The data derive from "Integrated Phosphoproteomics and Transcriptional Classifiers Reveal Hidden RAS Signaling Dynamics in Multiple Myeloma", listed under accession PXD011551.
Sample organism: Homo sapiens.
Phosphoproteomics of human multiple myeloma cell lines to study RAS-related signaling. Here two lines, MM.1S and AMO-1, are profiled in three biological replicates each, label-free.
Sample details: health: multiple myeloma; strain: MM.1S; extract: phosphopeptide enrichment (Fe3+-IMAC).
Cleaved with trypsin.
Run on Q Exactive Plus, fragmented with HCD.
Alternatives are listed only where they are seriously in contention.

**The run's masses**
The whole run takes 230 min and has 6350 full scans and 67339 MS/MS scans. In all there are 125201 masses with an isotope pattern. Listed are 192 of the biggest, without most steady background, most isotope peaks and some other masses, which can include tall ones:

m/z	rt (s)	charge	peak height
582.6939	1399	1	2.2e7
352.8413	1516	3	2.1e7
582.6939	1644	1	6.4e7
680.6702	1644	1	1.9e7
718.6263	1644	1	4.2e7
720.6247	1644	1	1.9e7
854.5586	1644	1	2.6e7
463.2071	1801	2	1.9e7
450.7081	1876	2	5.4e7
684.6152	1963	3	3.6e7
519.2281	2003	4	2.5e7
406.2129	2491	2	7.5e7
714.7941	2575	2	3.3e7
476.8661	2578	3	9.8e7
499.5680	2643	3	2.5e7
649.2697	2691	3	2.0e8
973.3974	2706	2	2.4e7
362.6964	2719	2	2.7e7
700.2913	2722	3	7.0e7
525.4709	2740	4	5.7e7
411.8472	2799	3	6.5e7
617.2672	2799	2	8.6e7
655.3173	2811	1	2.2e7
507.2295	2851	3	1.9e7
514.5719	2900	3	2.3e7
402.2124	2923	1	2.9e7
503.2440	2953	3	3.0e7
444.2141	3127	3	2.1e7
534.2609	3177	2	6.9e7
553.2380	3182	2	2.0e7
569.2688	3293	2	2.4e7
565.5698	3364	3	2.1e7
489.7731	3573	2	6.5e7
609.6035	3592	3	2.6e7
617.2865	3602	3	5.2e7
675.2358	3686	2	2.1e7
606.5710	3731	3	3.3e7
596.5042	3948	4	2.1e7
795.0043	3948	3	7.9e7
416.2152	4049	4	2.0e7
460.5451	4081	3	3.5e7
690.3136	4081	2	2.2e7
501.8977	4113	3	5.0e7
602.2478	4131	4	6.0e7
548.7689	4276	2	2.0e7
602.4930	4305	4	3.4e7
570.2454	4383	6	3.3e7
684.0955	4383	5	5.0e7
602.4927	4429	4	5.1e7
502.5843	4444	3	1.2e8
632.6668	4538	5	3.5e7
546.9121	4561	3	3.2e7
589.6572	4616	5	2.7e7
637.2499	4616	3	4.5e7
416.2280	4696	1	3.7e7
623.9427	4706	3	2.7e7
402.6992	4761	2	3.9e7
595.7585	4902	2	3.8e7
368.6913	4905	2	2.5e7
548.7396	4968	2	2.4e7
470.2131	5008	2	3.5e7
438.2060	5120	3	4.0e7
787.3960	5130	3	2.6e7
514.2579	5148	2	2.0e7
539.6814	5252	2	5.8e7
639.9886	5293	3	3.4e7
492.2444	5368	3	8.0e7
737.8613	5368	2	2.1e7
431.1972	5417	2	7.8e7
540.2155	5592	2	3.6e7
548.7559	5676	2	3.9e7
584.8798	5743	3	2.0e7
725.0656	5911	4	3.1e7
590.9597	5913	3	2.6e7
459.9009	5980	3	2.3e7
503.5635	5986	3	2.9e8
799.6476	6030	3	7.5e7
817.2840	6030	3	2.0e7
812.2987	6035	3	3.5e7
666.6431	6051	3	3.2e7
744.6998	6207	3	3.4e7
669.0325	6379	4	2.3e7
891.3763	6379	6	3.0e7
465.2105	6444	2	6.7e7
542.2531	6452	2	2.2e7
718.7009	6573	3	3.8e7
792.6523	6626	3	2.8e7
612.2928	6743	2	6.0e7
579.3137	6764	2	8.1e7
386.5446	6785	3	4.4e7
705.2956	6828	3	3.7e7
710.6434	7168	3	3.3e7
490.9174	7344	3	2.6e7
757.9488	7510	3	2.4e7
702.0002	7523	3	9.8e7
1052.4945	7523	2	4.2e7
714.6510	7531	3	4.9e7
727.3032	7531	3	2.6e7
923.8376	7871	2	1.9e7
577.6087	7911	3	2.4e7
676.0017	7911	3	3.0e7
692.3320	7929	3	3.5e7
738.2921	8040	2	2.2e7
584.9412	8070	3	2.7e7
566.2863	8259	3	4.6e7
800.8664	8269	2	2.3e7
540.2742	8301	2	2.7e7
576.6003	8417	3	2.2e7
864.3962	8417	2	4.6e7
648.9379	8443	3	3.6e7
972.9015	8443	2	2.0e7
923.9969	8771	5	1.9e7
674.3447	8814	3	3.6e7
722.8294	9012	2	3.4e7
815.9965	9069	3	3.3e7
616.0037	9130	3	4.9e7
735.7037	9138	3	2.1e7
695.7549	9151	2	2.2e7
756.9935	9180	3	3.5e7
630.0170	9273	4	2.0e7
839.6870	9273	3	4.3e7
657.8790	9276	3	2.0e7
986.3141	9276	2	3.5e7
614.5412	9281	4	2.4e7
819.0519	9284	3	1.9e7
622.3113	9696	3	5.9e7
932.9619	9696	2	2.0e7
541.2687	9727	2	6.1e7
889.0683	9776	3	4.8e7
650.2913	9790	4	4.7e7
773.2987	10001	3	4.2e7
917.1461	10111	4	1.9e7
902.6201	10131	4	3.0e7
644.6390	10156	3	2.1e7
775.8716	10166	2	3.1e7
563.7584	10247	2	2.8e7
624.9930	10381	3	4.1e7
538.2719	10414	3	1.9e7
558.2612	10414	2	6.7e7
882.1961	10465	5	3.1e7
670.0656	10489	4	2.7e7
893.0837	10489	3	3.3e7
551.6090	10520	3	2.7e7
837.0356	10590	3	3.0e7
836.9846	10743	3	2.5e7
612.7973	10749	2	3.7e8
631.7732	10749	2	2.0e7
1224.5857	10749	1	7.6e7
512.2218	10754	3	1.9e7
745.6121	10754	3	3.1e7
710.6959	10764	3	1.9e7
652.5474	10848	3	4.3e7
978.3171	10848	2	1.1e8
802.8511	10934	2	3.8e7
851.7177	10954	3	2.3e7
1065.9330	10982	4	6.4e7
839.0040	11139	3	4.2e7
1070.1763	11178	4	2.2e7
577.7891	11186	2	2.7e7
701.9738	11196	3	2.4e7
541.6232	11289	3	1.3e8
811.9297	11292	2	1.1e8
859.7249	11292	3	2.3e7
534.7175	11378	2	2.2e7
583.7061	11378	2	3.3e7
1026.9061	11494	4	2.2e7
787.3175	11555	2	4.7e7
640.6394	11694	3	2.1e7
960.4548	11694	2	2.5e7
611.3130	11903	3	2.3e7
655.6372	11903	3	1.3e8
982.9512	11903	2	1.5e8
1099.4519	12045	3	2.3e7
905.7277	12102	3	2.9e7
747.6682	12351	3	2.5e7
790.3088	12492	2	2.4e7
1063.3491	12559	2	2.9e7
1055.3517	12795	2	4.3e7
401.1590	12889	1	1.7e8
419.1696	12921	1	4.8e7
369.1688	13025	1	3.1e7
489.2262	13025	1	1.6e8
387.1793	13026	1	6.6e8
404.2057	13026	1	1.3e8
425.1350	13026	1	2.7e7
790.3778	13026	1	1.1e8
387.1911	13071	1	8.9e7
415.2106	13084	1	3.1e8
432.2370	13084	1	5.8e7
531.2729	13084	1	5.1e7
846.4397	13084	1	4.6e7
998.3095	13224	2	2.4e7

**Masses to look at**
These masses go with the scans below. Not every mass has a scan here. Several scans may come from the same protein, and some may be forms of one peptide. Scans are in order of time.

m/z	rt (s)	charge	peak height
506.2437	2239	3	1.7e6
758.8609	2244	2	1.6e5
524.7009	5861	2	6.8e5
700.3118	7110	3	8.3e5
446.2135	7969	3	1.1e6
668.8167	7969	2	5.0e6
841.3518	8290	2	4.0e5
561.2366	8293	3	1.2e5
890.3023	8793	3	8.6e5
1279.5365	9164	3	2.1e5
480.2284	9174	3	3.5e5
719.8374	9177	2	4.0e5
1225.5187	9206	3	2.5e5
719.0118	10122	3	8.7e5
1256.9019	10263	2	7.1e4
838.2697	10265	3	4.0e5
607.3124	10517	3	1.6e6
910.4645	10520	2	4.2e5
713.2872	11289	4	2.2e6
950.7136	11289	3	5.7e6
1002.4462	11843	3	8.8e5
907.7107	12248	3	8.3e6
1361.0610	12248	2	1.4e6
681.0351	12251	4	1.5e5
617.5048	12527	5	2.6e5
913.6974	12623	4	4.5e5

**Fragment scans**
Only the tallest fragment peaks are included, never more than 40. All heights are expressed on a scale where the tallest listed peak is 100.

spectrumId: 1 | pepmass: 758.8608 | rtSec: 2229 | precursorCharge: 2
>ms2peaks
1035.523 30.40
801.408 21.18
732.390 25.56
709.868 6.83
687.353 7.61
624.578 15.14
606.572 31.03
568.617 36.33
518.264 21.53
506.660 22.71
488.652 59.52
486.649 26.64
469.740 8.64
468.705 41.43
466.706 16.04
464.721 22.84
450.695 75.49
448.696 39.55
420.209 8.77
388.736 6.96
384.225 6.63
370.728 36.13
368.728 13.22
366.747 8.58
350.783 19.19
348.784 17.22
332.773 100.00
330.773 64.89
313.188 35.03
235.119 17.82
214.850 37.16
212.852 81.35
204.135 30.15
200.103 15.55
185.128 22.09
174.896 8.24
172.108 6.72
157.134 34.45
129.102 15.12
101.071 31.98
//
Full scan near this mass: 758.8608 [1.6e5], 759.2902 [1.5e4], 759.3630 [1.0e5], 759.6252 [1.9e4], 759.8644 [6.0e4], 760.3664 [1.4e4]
Fragment ions: 101.071 imm(Q); 129.102 y_1-H2O; 157.134 a_2; 185.128 b_2; 204.135 y_2; 313.188 b_3; 384.225 b_4; 420.209 y_4; 469.740 y_9-H3PO4 2+; 518.264 y_10-H3PO4 2+; 687.353 b_7-H3PO4; 709.868 parent-H3PO4 2+; 732.390 y_7; 801.408 y_8-H3PO4; 1035.523 y_10-H3PO4
Top candidate: ALQAPHS[+79.9663]PSKTDGK (prob. 0.99)

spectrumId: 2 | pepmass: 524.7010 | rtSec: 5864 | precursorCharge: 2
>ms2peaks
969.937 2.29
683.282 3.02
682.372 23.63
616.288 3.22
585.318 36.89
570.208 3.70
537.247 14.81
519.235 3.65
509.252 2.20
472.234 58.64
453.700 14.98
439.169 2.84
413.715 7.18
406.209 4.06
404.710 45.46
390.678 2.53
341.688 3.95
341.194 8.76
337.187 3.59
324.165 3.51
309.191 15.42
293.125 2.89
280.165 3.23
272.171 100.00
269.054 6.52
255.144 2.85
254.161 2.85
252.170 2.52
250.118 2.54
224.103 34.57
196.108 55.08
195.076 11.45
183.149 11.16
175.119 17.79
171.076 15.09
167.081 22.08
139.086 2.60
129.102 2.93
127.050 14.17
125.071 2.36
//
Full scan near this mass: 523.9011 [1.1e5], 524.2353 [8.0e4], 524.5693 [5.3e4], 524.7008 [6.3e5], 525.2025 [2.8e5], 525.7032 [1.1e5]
Fragment ions: 171.076 b_2-H3PO4; 175.119 y_1; 254.161 y_2-H2O; 255.144 y_2-NH3; 269.054 b_2; 272.171 y_2; 341.194 y_3-H3PO4; 341.688 y_6-H3PO4 2+; 390.678 y_6 2+; 439.169 y_3; 472.234 y_4-H3PO4; 570.208 y_4; 585.318 y_5-H3PO4; 682.372 y_6-H3PO4
Top candidate: TS[+79.9663]PIMS[+79.9663]PR (prob. 0.80) / T[+79.9663]SPIMS[+79.9663]PR (prob. 0.20)
The fragments leave the site open.

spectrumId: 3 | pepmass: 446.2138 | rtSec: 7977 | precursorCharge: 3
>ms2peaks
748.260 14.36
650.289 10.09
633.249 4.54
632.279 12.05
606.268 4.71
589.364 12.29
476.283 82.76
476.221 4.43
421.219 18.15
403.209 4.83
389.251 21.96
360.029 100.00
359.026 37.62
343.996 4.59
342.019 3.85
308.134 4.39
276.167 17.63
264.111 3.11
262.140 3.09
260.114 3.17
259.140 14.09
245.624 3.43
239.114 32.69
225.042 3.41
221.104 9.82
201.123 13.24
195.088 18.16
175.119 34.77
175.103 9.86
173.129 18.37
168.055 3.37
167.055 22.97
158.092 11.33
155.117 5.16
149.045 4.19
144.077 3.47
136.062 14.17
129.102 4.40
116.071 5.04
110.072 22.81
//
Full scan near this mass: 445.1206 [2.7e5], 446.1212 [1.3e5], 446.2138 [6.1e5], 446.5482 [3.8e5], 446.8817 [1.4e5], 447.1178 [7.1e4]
Fragment ions: 110.072 imm(H); 158.092 y_1-NH3; 173.129 LS-CO internal; 175.119 y_1; 201.123 LS internal; 221.104 b_2-H2O; 239.114 b_2; 259.140 y_2-NH3; 276.167 y_2; 308.134 b_3-H3PO4; 389.251 y_3; 421.219 b_4-H3PO4; 476.283 y_4; 589.364 y_5; 650.289 b_6-H3PO4; 748.260 b_6
Top candidate: HTS[+79.9663]LNDLSLTR (prob. 0.95)

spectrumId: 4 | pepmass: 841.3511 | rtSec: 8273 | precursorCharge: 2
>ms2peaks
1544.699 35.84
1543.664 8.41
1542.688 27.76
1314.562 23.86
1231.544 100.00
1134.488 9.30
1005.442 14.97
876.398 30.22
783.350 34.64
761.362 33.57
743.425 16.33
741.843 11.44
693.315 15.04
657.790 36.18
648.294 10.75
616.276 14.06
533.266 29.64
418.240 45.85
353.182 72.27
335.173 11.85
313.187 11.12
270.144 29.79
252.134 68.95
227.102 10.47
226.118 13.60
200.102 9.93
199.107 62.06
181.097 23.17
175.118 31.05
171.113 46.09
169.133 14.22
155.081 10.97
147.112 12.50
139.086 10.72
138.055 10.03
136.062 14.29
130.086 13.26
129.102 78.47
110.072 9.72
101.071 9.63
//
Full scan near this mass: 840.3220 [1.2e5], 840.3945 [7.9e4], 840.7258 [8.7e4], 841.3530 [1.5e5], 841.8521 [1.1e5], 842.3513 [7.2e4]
Fragment ions: 171.113 a_2; 175.118 y_1; 181.097 b_2-H2O; 199.107 b_2; 227.102 PE internal; 252.134 b_3-H2O; 270.144 b_3; 353.182 b_4-H3PO4; 418.240 y_4; 533.266 y_5; 616.276 y_11 2+; 648.294 y_6; 657.790 y_12-H3PO4 2+; 693.315 y_13-H3PO4 2+; 741.843 y_14-H3PO4 2+; 876.398 y_8; 1005.442 y_9; 1134.488 y_10; 1231.544 y_11
Top candidate: TPAT[+79.9663]PEEDLDDATAR (prob. 0.99)

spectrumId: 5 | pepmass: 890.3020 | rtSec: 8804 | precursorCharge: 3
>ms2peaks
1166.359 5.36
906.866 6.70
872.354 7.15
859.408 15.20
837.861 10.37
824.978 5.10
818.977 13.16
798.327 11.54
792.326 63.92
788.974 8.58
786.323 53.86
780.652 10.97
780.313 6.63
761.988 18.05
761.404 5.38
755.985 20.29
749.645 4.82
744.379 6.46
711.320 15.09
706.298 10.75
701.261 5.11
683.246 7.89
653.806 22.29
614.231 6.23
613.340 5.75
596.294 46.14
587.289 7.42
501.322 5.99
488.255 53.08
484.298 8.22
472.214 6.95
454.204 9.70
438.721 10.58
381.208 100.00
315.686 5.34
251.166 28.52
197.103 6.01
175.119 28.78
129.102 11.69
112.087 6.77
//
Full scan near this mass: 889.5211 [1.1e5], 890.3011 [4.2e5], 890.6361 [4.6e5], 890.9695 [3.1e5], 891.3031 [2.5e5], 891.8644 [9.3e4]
Fragment ions: 112.087 imm(R-NH3); 175.119 y_1; 251.166 y_4 2+; 315.686 y_5 2+; 381.208 y_6 2+; 438.721 y_7 2+; 454.204 b_4-H2O; 472.214 b_4; 484.298 y_4-NH3; 488.255 y_8 2+; 501.322 y_4; 587.289 y_10-H2O 2+; 596.294 y_10 2+; 613.340 y_5-NH3; 614.231 b_5-H2O; 653.806 y_11 2+; 701.261 b_6-H3PO4; 711.320 y_12 2+; 744.379 y_6-NH3; 761.404 y_6; 859.408 y_7-NH3
Top candidate: EEGRC[+57.0215]S[+79.9663]S[+79.9663]S[+79.9663]DDDTDVDMEGLRR (prob. 0.98)

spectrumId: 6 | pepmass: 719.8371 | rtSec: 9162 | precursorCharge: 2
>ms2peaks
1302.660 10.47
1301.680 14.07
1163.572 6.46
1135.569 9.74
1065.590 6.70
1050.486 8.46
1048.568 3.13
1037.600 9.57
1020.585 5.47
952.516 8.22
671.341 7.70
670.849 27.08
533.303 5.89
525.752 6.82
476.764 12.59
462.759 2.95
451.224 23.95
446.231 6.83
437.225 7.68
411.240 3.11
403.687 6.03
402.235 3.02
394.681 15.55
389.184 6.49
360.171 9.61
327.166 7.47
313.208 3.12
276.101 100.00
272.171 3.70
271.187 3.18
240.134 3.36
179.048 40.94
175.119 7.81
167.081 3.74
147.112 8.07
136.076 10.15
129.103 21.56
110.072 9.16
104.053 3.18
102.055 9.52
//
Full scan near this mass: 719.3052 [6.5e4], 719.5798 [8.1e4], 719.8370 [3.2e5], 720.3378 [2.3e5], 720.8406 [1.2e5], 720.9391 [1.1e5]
Fragment ions: 104.053 imm(M); 179.048 y_1; 276.101 y_2; 313.208 b_2; 360.171 b_6 2+; 389.184 y_3; 394.681 b_7-H2O 2+; 403.687 b_7 2+; 411.240 b_8-H3PO4 2+; 451.224 b_8-H2O 2+; 476.764 b_9-H3PO4 2+; 525.752 b_9 2+; 533.303 b_10-H3PO4 2+; 670.849 parent-H3PO4 2+; 952.516 b_9-H3PO4; 1050.486 b_9; 1065.590 b_10-H3PO4; 1163.572 b_10
Top candidate: RRPS[+79.9663]AASLMLPC[+57.0215] (prob. 0.70) / RRPSAAS[+79.9663]LMLPC[+57.0215] (prob. 0.30)
The fragments leave the site open.

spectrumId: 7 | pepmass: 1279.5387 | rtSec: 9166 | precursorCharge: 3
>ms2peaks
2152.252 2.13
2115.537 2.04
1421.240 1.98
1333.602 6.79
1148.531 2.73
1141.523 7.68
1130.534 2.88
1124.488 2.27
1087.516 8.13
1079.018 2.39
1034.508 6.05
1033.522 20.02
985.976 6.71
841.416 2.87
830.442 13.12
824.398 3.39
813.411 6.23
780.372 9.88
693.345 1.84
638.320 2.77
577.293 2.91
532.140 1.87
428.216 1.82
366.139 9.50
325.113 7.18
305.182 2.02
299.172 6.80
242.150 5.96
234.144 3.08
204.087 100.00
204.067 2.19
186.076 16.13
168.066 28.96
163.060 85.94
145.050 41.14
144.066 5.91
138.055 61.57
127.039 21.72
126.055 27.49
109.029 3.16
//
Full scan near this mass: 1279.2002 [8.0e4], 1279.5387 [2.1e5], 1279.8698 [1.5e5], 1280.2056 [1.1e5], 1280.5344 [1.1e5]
Fragment ions: 138.055 ox HexNAc fragment; 144.066 ox HexNAc fragment; 168.066 ox HexNAc-2H2O; 186.076 ox HexNAc-H2O; 204.087 ox HexNAc; 234.144 y_2; 242.150 b_2; 299.172 b_3; 305.182 y_3; 366.139 ox HexHexNAc; 428.216 QGLE internal; 577.293 y_6; 638.320 b_6-NH3; 813.411 y_9-NH3; 824.398 b_7-NH3; 830.442 y_9; 841.416 b_7; 985.976 Y0 2+; 1087.516 Y1 2+; 1124.488 b_10-NH3; 1130.534 y_12; 1141.523 b_10
Top candidate: LQGLENWGQDPGVSAN[+1864.6342]ASK selected as M+1 (prob. 0.90)

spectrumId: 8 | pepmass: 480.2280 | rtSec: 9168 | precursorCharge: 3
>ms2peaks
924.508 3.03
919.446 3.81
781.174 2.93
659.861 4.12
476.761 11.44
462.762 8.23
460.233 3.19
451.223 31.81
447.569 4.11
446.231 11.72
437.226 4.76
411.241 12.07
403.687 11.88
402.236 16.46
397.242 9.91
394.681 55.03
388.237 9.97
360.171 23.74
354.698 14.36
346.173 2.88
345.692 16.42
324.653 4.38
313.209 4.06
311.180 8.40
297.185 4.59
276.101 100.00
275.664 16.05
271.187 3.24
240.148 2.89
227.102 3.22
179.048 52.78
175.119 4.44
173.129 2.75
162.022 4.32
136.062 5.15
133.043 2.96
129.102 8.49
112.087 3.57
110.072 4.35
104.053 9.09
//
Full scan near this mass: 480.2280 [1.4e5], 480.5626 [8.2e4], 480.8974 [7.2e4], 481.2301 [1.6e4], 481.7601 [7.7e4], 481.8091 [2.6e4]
Fragment ions: 104.053 imm(M); 112.087 imm(R-NH3); 133.043 imm(C(cam)); 179.048 y_1; 240.148 b_4-H3PO4 2+; 275.664 b_5-H3PO4 2+; 276.101 y_2; 311.180 b_6-H3PO4 2+; 313.209 b_2; 324.653 b_5 2+; 354.698 b_7-H3PO4 2+; 360.171 b_6 2+; 394.681 b_7-H2O 2+; 403.687 b_7 2+; 411.241 b_8-H3PO4 2+; 447.569 parent-H3PO4 3+; 451.223 b_8-H2O 2+; 460.233 b_8 2+; 476.761 b_9-H3PO4 2+; 919.446 b_8
Top candidate: RRPS[+79.9663]AASLMLPC[+57.0215] (prob. 0.99)

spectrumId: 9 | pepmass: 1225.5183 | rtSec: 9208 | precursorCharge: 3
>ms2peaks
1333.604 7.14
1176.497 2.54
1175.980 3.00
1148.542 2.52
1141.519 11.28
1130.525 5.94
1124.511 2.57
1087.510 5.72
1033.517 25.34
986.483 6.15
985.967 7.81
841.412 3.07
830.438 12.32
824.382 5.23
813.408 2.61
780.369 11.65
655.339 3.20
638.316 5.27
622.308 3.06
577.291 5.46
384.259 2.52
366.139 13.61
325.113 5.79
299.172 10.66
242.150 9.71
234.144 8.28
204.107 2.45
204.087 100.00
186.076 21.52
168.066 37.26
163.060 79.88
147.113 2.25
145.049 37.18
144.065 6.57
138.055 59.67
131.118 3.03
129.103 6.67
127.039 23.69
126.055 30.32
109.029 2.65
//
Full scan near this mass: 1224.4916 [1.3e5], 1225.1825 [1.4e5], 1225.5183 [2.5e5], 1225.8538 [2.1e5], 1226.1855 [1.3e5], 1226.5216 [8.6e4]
Fragment ions: 129.103 y_1-H2O; 138.055 ox HexNAc fragment; 144.065 ox HexNAc fragment; 147.113 y_1; 168.066 ox HexNAc-2H2O; 186.076 ox HexNAc-H2O; 204.087 ox HexNAc; 234.144 y_2; 242.150 b_2; 299.172 b_3; 366.139 ox HexHexNAc; 577.291 y_6; 638.316 b_6-NH3; 655.339 b_6; 780.369 y_15 2+; 813.408 y_9-NH3; 824.382 b_7-NH3; 830.438 y_9; 841.412 b_7; 985.967 Y0 2+; 1087.510 Y1 2+; 1124.511 b_10-NH3; 1130.525 y_12; 1141.519 b_10
Top candidate: LQGLENWGQDPGVSAN[+1702.5813]ASK selected as M+1 (prob. 0.90)

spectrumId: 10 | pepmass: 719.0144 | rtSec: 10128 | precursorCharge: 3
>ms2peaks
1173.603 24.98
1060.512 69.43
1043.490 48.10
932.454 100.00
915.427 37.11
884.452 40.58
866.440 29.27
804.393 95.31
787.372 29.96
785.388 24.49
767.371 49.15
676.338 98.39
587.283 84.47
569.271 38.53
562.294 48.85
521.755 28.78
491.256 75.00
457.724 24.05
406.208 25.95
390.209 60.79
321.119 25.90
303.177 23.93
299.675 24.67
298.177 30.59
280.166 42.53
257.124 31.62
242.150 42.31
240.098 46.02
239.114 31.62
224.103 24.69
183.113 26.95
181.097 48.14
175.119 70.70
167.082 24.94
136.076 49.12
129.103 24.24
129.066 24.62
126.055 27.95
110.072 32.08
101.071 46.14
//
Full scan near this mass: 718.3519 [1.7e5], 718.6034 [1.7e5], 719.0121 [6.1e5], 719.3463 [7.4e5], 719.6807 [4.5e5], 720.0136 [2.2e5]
Fragment ions: 101.071 imm(Q); 136.076 imm(Y); 175.119 y_1; 183.113 b_2-H3PO4; 242.150 IQ internal; 257.124 QQ internal; 280.166 b_3-H3PO4; 298.177 PTV internal; 303.177 y_2; 390.209 y_3; 457.724 y_8-H2O 2+; 491.256 y_4; 521.755 y_9-H2O 2+; 562.294 y_5; 587.283 b_6-H3PO4; 676.338 y_6; 785.388 b_8-H3PO4; 787.372 y_7-NH3; 804.393 y_7; 884.452 b_9-H3PO4; 915.427 y_8-NH3; 932.454 y_8; 1043.490 y_9-NH3; 1060.512 y_9; 1173.603 y_10
Top candidate: LS[+79.9663]PGSYPTVIQQQNATSQR (prob. 0.70) / LSPGS[+79.9663]YPTVIQQQNATSQR (prob. 0.25)
The fragments leave the site open.

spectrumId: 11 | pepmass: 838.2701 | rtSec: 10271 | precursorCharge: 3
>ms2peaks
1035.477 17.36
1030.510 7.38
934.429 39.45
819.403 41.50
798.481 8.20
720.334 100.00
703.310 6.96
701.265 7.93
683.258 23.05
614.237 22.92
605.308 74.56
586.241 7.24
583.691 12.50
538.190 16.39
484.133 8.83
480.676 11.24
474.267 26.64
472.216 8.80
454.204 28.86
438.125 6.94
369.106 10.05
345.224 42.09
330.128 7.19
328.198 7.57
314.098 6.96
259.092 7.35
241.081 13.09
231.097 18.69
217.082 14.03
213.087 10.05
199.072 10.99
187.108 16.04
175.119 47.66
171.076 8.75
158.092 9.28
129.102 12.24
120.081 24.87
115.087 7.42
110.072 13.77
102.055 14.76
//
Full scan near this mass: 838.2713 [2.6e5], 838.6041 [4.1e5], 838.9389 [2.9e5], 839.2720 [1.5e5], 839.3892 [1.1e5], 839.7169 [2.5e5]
Relative to scan 5, the neutral mass is about 156.10 Da lighter. The peaks in common include that scan's b_4 and y_1. Shifted by that mass: that scan's y_4 to 345.224 (y_3 here), y_6 to 605.308 (y_5 here).
Fragment ions: 102.055 a_1; 158.092 y_1-NH3; 175.119 y_1; 199.072 DT-H2O internal; 217.082 DT internal; 231.097 a_2; 241.081 b_2-H2O; 259.092 b_2; 328.198 y_3-NH3; 330.128 DVD internal; 345.224 y_3; 454.204 b_4-H2O; 472.216 b_4; 474.267 y_4; 605.308 y_5; 614.237 b_5-H2O; 701.265 b_6-H3PO4; 703.310 y_6-NH3; 720.334 y_6; 819.403 y_7; 934.429 y_8; 1035.477 y_9
Top candidate: EEGRC[+57.0215]S[+79.9663]S[+79.9663]S[+79.9663]DDDTDVDMEGLR (prob. 0.90)

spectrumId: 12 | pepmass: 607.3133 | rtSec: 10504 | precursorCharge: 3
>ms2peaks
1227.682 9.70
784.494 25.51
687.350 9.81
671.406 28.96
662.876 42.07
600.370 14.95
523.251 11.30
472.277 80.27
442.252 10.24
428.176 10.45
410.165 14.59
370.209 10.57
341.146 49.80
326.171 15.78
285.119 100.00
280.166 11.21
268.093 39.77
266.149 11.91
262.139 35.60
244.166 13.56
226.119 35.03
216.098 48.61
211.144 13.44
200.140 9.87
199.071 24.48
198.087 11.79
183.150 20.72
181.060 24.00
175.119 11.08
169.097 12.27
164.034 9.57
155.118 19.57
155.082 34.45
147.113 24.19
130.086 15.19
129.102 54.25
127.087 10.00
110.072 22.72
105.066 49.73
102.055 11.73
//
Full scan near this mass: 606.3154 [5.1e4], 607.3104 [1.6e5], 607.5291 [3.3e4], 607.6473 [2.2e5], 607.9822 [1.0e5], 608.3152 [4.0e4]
Fragment ions: 127.087 PG-CO internal; 129.102 y_1-H2O; 130.086 y_1-NH3; 147.113 y_1; 155.082 PG internal; 183.150 LP-CO internal; 198.087 b_2-H2O; 199.071 b_2-NH3; 200.140 AK internal; 211.144 LP internal; 216.098 b_2; 226.119 PGA internal; 262.139 y_2; 285.119 b_3-H3PO4; 326.171 PID internal; 341.146 PGAD internal; 428.176 PGADS internal; 472.277 y_4; 600.370 y_5; 662.876 y_13 2+; 671.406 y_6; 784.494 y_7; 1227.682 y_12
Top candidate: SQS[+79.9663]LPGADSLLAKPIDK (prob. 0.98)

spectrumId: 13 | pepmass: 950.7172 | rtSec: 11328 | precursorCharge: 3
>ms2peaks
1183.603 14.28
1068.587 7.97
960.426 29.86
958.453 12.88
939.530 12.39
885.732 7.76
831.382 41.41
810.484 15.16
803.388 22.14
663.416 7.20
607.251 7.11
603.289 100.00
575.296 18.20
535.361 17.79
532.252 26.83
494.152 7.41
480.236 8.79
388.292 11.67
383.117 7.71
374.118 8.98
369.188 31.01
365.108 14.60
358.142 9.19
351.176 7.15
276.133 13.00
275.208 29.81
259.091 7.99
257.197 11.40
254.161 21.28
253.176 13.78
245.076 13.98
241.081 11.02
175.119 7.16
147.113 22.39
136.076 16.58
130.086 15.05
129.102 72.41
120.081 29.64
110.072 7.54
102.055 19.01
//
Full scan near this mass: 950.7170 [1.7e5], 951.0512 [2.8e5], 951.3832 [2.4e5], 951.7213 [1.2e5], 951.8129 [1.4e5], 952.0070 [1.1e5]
Fragment ions: 102.055 imm(E); 120.081 imm(F); 129.102 y_1-H2O; 130.086 y_1-NH3; 136.076 imm(Y); 147.113 y_1; 241.081 EE-H2O internal; 245.076 DE internal; 254.161 b_2; 257.197 y_2-H2O; 259.091 EE internal; 275.208 y_2; 276.133 FQ internal; 351.176 b_3-H2O; 358.142 PME internal; 369.188 b_3; 374.118 DEE internal; 388.292 y_3; 532.252 b_4; 535.361 y_4; 575.296 a_5; 603.289 b_5; 663.416 y_5; 803.388 a_7; 810.484 y_6; 831.382 b_7; 939.530 y_7; 960.426 b_8; 1183.603 y_9
Top candidate: RPDYAPMES[+79.9663]S[+79.9663]DEEDEEFQFIKK (prob. 0.99)

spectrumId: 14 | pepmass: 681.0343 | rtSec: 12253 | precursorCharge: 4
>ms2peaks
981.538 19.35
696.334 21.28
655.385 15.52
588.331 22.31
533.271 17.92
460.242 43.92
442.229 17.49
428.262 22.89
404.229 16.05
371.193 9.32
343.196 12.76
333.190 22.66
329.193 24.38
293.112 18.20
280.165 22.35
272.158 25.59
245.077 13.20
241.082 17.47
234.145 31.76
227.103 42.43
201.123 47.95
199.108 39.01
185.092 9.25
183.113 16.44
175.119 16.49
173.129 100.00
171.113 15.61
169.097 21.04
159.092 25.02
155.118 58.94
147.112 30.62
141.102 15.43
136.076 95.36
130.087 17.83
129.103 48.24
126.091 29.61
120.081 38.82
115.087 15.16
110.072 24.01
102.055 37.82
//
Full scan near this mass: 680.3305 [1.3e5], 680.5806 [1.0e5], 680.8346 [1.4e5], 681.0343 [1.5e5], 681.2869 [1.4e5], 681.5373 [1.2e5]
Fragment ions: 102.055 imm(E); 129.103 y_1-H2O; 130.087 y_1-NH3; 136.076 imm(Y); 147.112 y_1; 159.092 imm(W); 173.129 a_2; 183.113 b_2-H2O; 201.123 b_2; 272.158 b_3; 333.190 y_2; 343.196 b_4; 371.193 AALD internal; 404.229 y_3; 533.271 y_4; 696.334 y_5
Top candidate: SLAALDALNT[+79.9663]DDENDEEEYEAWK (prob. 0.90)

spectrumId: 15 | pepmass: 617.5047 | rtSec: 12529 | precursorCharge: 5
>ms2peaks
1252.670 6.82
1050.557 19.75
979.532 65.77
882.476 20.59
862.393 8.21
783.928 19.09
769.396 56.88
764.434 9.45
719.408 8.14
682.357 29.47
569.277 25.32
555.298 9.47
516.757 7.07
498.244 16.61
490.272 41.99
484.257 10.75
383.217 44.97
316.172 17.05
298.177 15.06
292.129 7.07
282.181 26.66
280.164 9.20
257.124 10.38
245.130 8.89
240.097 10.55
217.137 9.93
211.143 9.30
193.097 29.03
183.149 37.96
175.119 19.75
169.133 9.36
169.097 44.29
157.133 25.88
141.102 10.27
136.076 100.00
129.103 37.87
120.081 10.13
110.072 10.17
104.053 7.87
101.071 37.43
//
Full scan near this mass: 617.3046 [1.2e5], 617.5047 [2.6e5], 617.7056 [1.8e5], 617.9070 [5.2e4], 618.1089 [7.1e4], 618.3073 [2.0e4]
Fragment ions: 101.071 imm(Q); 104.053 imm(M); 110.072 imm(H); 136.076 imm(Y); 141.102 PA-CO internal; 169.097 PA internal; 175.119 y_1; 183.149 PL-CO internal; 211.143 PL internal; 217.137 LM-CO internal; 240.097 b_4-NH3 2+; 245.130 LM internal; 257.124 QQ internal; 280.164 PSL-H2O internal; 282.181 PAL internal; 292.129 YQ internal; 298.177 PSL internal; 316.172 ALM internal; 383.217 y_3; 484.257 PALMA internal; 490.272 y_9 2+; 498.244 y_4; 516.757 b_10-H3PO4 2+; 555.298 PALMAA internal; 569.277 y_5; 682.357 y_6; 769.396 y_7; 862.393 b_8-H3PO4; 882.476 y_8; 979.532 y_9; 1050.557 y_10; 1252.670 y_12
Top candidate: S[+79.9663]KSLS[+79.9663]PSLLGYQQPALMAAPLSLADAHR selected as M+1 (prob. 0.40) / SKS[+79.9663]LS[+79.9663]PSLLGYQQPALMAAPLSLADAHR selected as M+1 (prob. 0.15) / SKSLS[+79.9663]PS[+79.9663]LLGYQQPALMAAPLSLADAHR selected as M+1 (prob. 0.10) / S[+79.9663]KS[+79.9663]LSPSLLGYQQPALMAAPLSLADAHR selected as M+1 (prob. 0.10)
The fragments leave the site open.

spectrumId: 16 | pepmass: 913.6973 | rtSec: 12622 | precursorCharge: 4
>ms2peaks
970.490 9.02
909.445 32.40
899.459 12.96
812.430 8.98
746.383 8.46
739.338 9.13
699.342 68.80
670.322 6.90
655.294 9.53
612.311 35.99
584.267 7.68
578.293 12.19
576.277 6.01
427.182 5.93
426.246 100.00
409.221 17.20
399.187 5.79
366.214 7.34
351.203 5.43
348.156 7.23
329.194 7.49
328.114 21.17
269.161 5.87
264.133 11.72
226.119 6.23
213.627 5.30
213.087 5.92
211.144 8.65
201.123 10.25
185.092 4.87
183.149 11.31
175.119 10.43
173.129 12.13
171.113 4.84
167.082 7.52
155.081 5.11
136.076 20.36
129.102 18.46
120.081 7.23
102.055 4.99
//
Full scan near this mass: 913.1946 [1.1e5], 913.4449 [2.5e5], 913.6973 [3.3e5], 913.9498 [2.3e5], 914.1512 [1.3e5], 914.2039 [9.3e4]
Fragment ions: 102.055 imm(E); 136.076 imm(Y); 155.081 GP internal; 167.082 PS-H2O internal; 171.113 b_2; 173.129 SL-CO internal; 175.119 y_1; 183.149 PL-CO internal; 185.092 PS internal; 201.123 SL internal; 211.144 PL internal; 213.087 PD internal; 213.627 y_4 2+; 226.119 GPA internal; 328.114 PDD internal; 329.194 y_3; 348.156 PYS internal; 409.221 y_4-NH3; 426.246 y_4; 427.182 PDDV internal; 578.293 b_7-H3PO4; 612.311 y_6; 655.294 PDDVLD internal; 699.342 y_7; 746.383 b_9-H3PO4; 812.430 y_8; 899.459 y_9; 909.445 b_10-H3PO4; 970.490 y_10
Top candidate: VAS[+79.9663]PPSGPAYPDDVLDYGLKPYSPLASLSGEPPGR selected as M+2 (prob. 0.60) / VASPPS[+79.9663]GPAYPDDVLDYGLKPYSPLASLSGEPPGR selected as M+2 (prob. 0.20)
The fragments leave the site open.

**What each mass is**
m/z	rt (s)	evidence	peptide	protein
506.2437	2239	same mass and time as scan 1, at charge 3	ALQAPHS[+79.9663]PSKTDGK	PBXIP1
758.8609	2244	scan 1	ALQAPHS[+79.9663]PSKTDGK	PBXIP1
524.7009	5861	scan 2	TS[+79.9663]PIMS[+79.9663]PR (site uncertain)	NFATC2
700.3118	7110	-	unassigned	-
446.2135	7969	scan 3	HTS[+79.9663]LNDLSLTR	JAKMIP1
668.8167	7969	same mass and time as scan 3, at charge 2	HTS[+79.9663]LNDLSLTR	JAKMIP1
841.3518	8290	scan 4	TPAT[+79.9663]PEEDLDDATAR	JAKMIP1
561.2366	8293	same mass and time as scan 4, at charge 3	TPAT[+79.9663]PEEDLDDATAR	JAKMIP1
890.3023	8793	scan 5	EEGRC[+57.0215]S[+79.9663]S[+79.9663]S[+79.9663]DDDTDVDMEGLRR	PBXIP1
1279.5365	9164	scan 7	LQGLENWGQDPGVSAN[+1864.6342]ASK selected as M+1	PBXIP1
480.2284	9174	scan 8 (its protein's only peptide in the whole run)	RRPS[+79.9663]AASLMLPC[+57.0215]	PFKFB2 (rests on one peptide)
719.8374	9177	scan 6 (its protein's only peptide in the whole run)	RRPS[+79.9663]AASLMLPC[+57.0215] (site uncertain)	PFKFB2 (rests on one peptide)
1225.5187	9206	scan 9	LQGLENWGQDPGVSAN[+1702.5813]ASK selected as M+1	PBXIP1
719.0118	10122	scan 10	LS[+79.9663]PGSYPTVIQQQNATSQR (site uncertain)	NFATC2
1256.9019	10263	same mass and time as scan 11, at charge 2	EEGRC[+57.0215]S[+79.9663]S[+79.9663]S[+79.9663]DDDTDVDMEGLR	PBXIP1
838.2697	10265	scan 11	EEGRC[+57.0215]S[+79.9663]S[+79.9663]S[+79.9663]DDDTDVDMEGLR	PBXIP1
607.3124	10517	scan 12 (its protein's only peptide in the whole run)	SQS[+79.9663]LPGADSLLAKPIDK	TRRAP (rests on one peptide)
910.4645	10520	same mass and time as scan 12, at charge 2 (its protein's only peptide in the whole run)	SQS[+79.9663]LPGADSLLAKPIDK	TRRAP (rests on one peptide)
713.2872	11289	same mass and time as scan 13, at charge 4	RPDYAPMES[+79.9663]S[+79.9663]DEEDEEFQFIKK	MFAP1
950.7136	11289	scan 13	RPDYAPMES[+79.9663]S[+79.9663]DEEDEEFQFIKK	MFAP1
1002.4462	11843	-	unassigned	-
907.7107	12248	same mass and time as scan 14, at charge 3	SLAALDALNT[+79.9663]DDENDEEEYEAWK	MFAP1
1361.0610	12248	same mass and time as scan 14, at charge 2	SLAALDALNT[+79.9663]DDENDEEEYEAWK	MFAP1
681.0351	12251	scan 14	SLAALDALNT[+79.9663]DDENDEEEYEAWK	MFAP1
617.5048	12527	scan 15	S[+79.9663]KSLS[+79.9663]PSLLGYQQPALMAAPLSLADAHR selected as M+1 (only a guess)	NFATC2, if the peptide is right
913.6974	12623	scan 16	VAS[+79.9663]PPSGPAYPDDVLDYGLKPYSPLASLSGEPPGR selected as M+2 (site uncertain)	NFATC2

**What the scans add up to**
- Scans 1, 5, 7, 9 and 11: 4 peptides of Pre-B-cell leukemia transcription factor-interacting protein 1 (PBXIP1, Q96AQ6). These scans cover residues 37-50, 141-161 and 440-458 of its 731 residues.
- Scans 2, 10 and 16: 3 peptides of Nuclear factor of activated T-cells, cytoplasmic 2 (NFATC2, Q13469). These scans cover residues 51-85, 216-223 and 855-873 of its 925 residues. Scan 15 may belong here too.
- Scans 3 and 4: 2 peptides of Janus kinase and microtubule-interacting protein 1 (JAKMIP1, Q96N16). These scans cover residues 380-390 and 467-481 of its 626 residues.
- Scans 13 and 14: 2 peptides of Microfibrillar-associated protein 1 (MFAP1, P55081). These scans cover residues 44-65 and 258-280 of its 439 residues.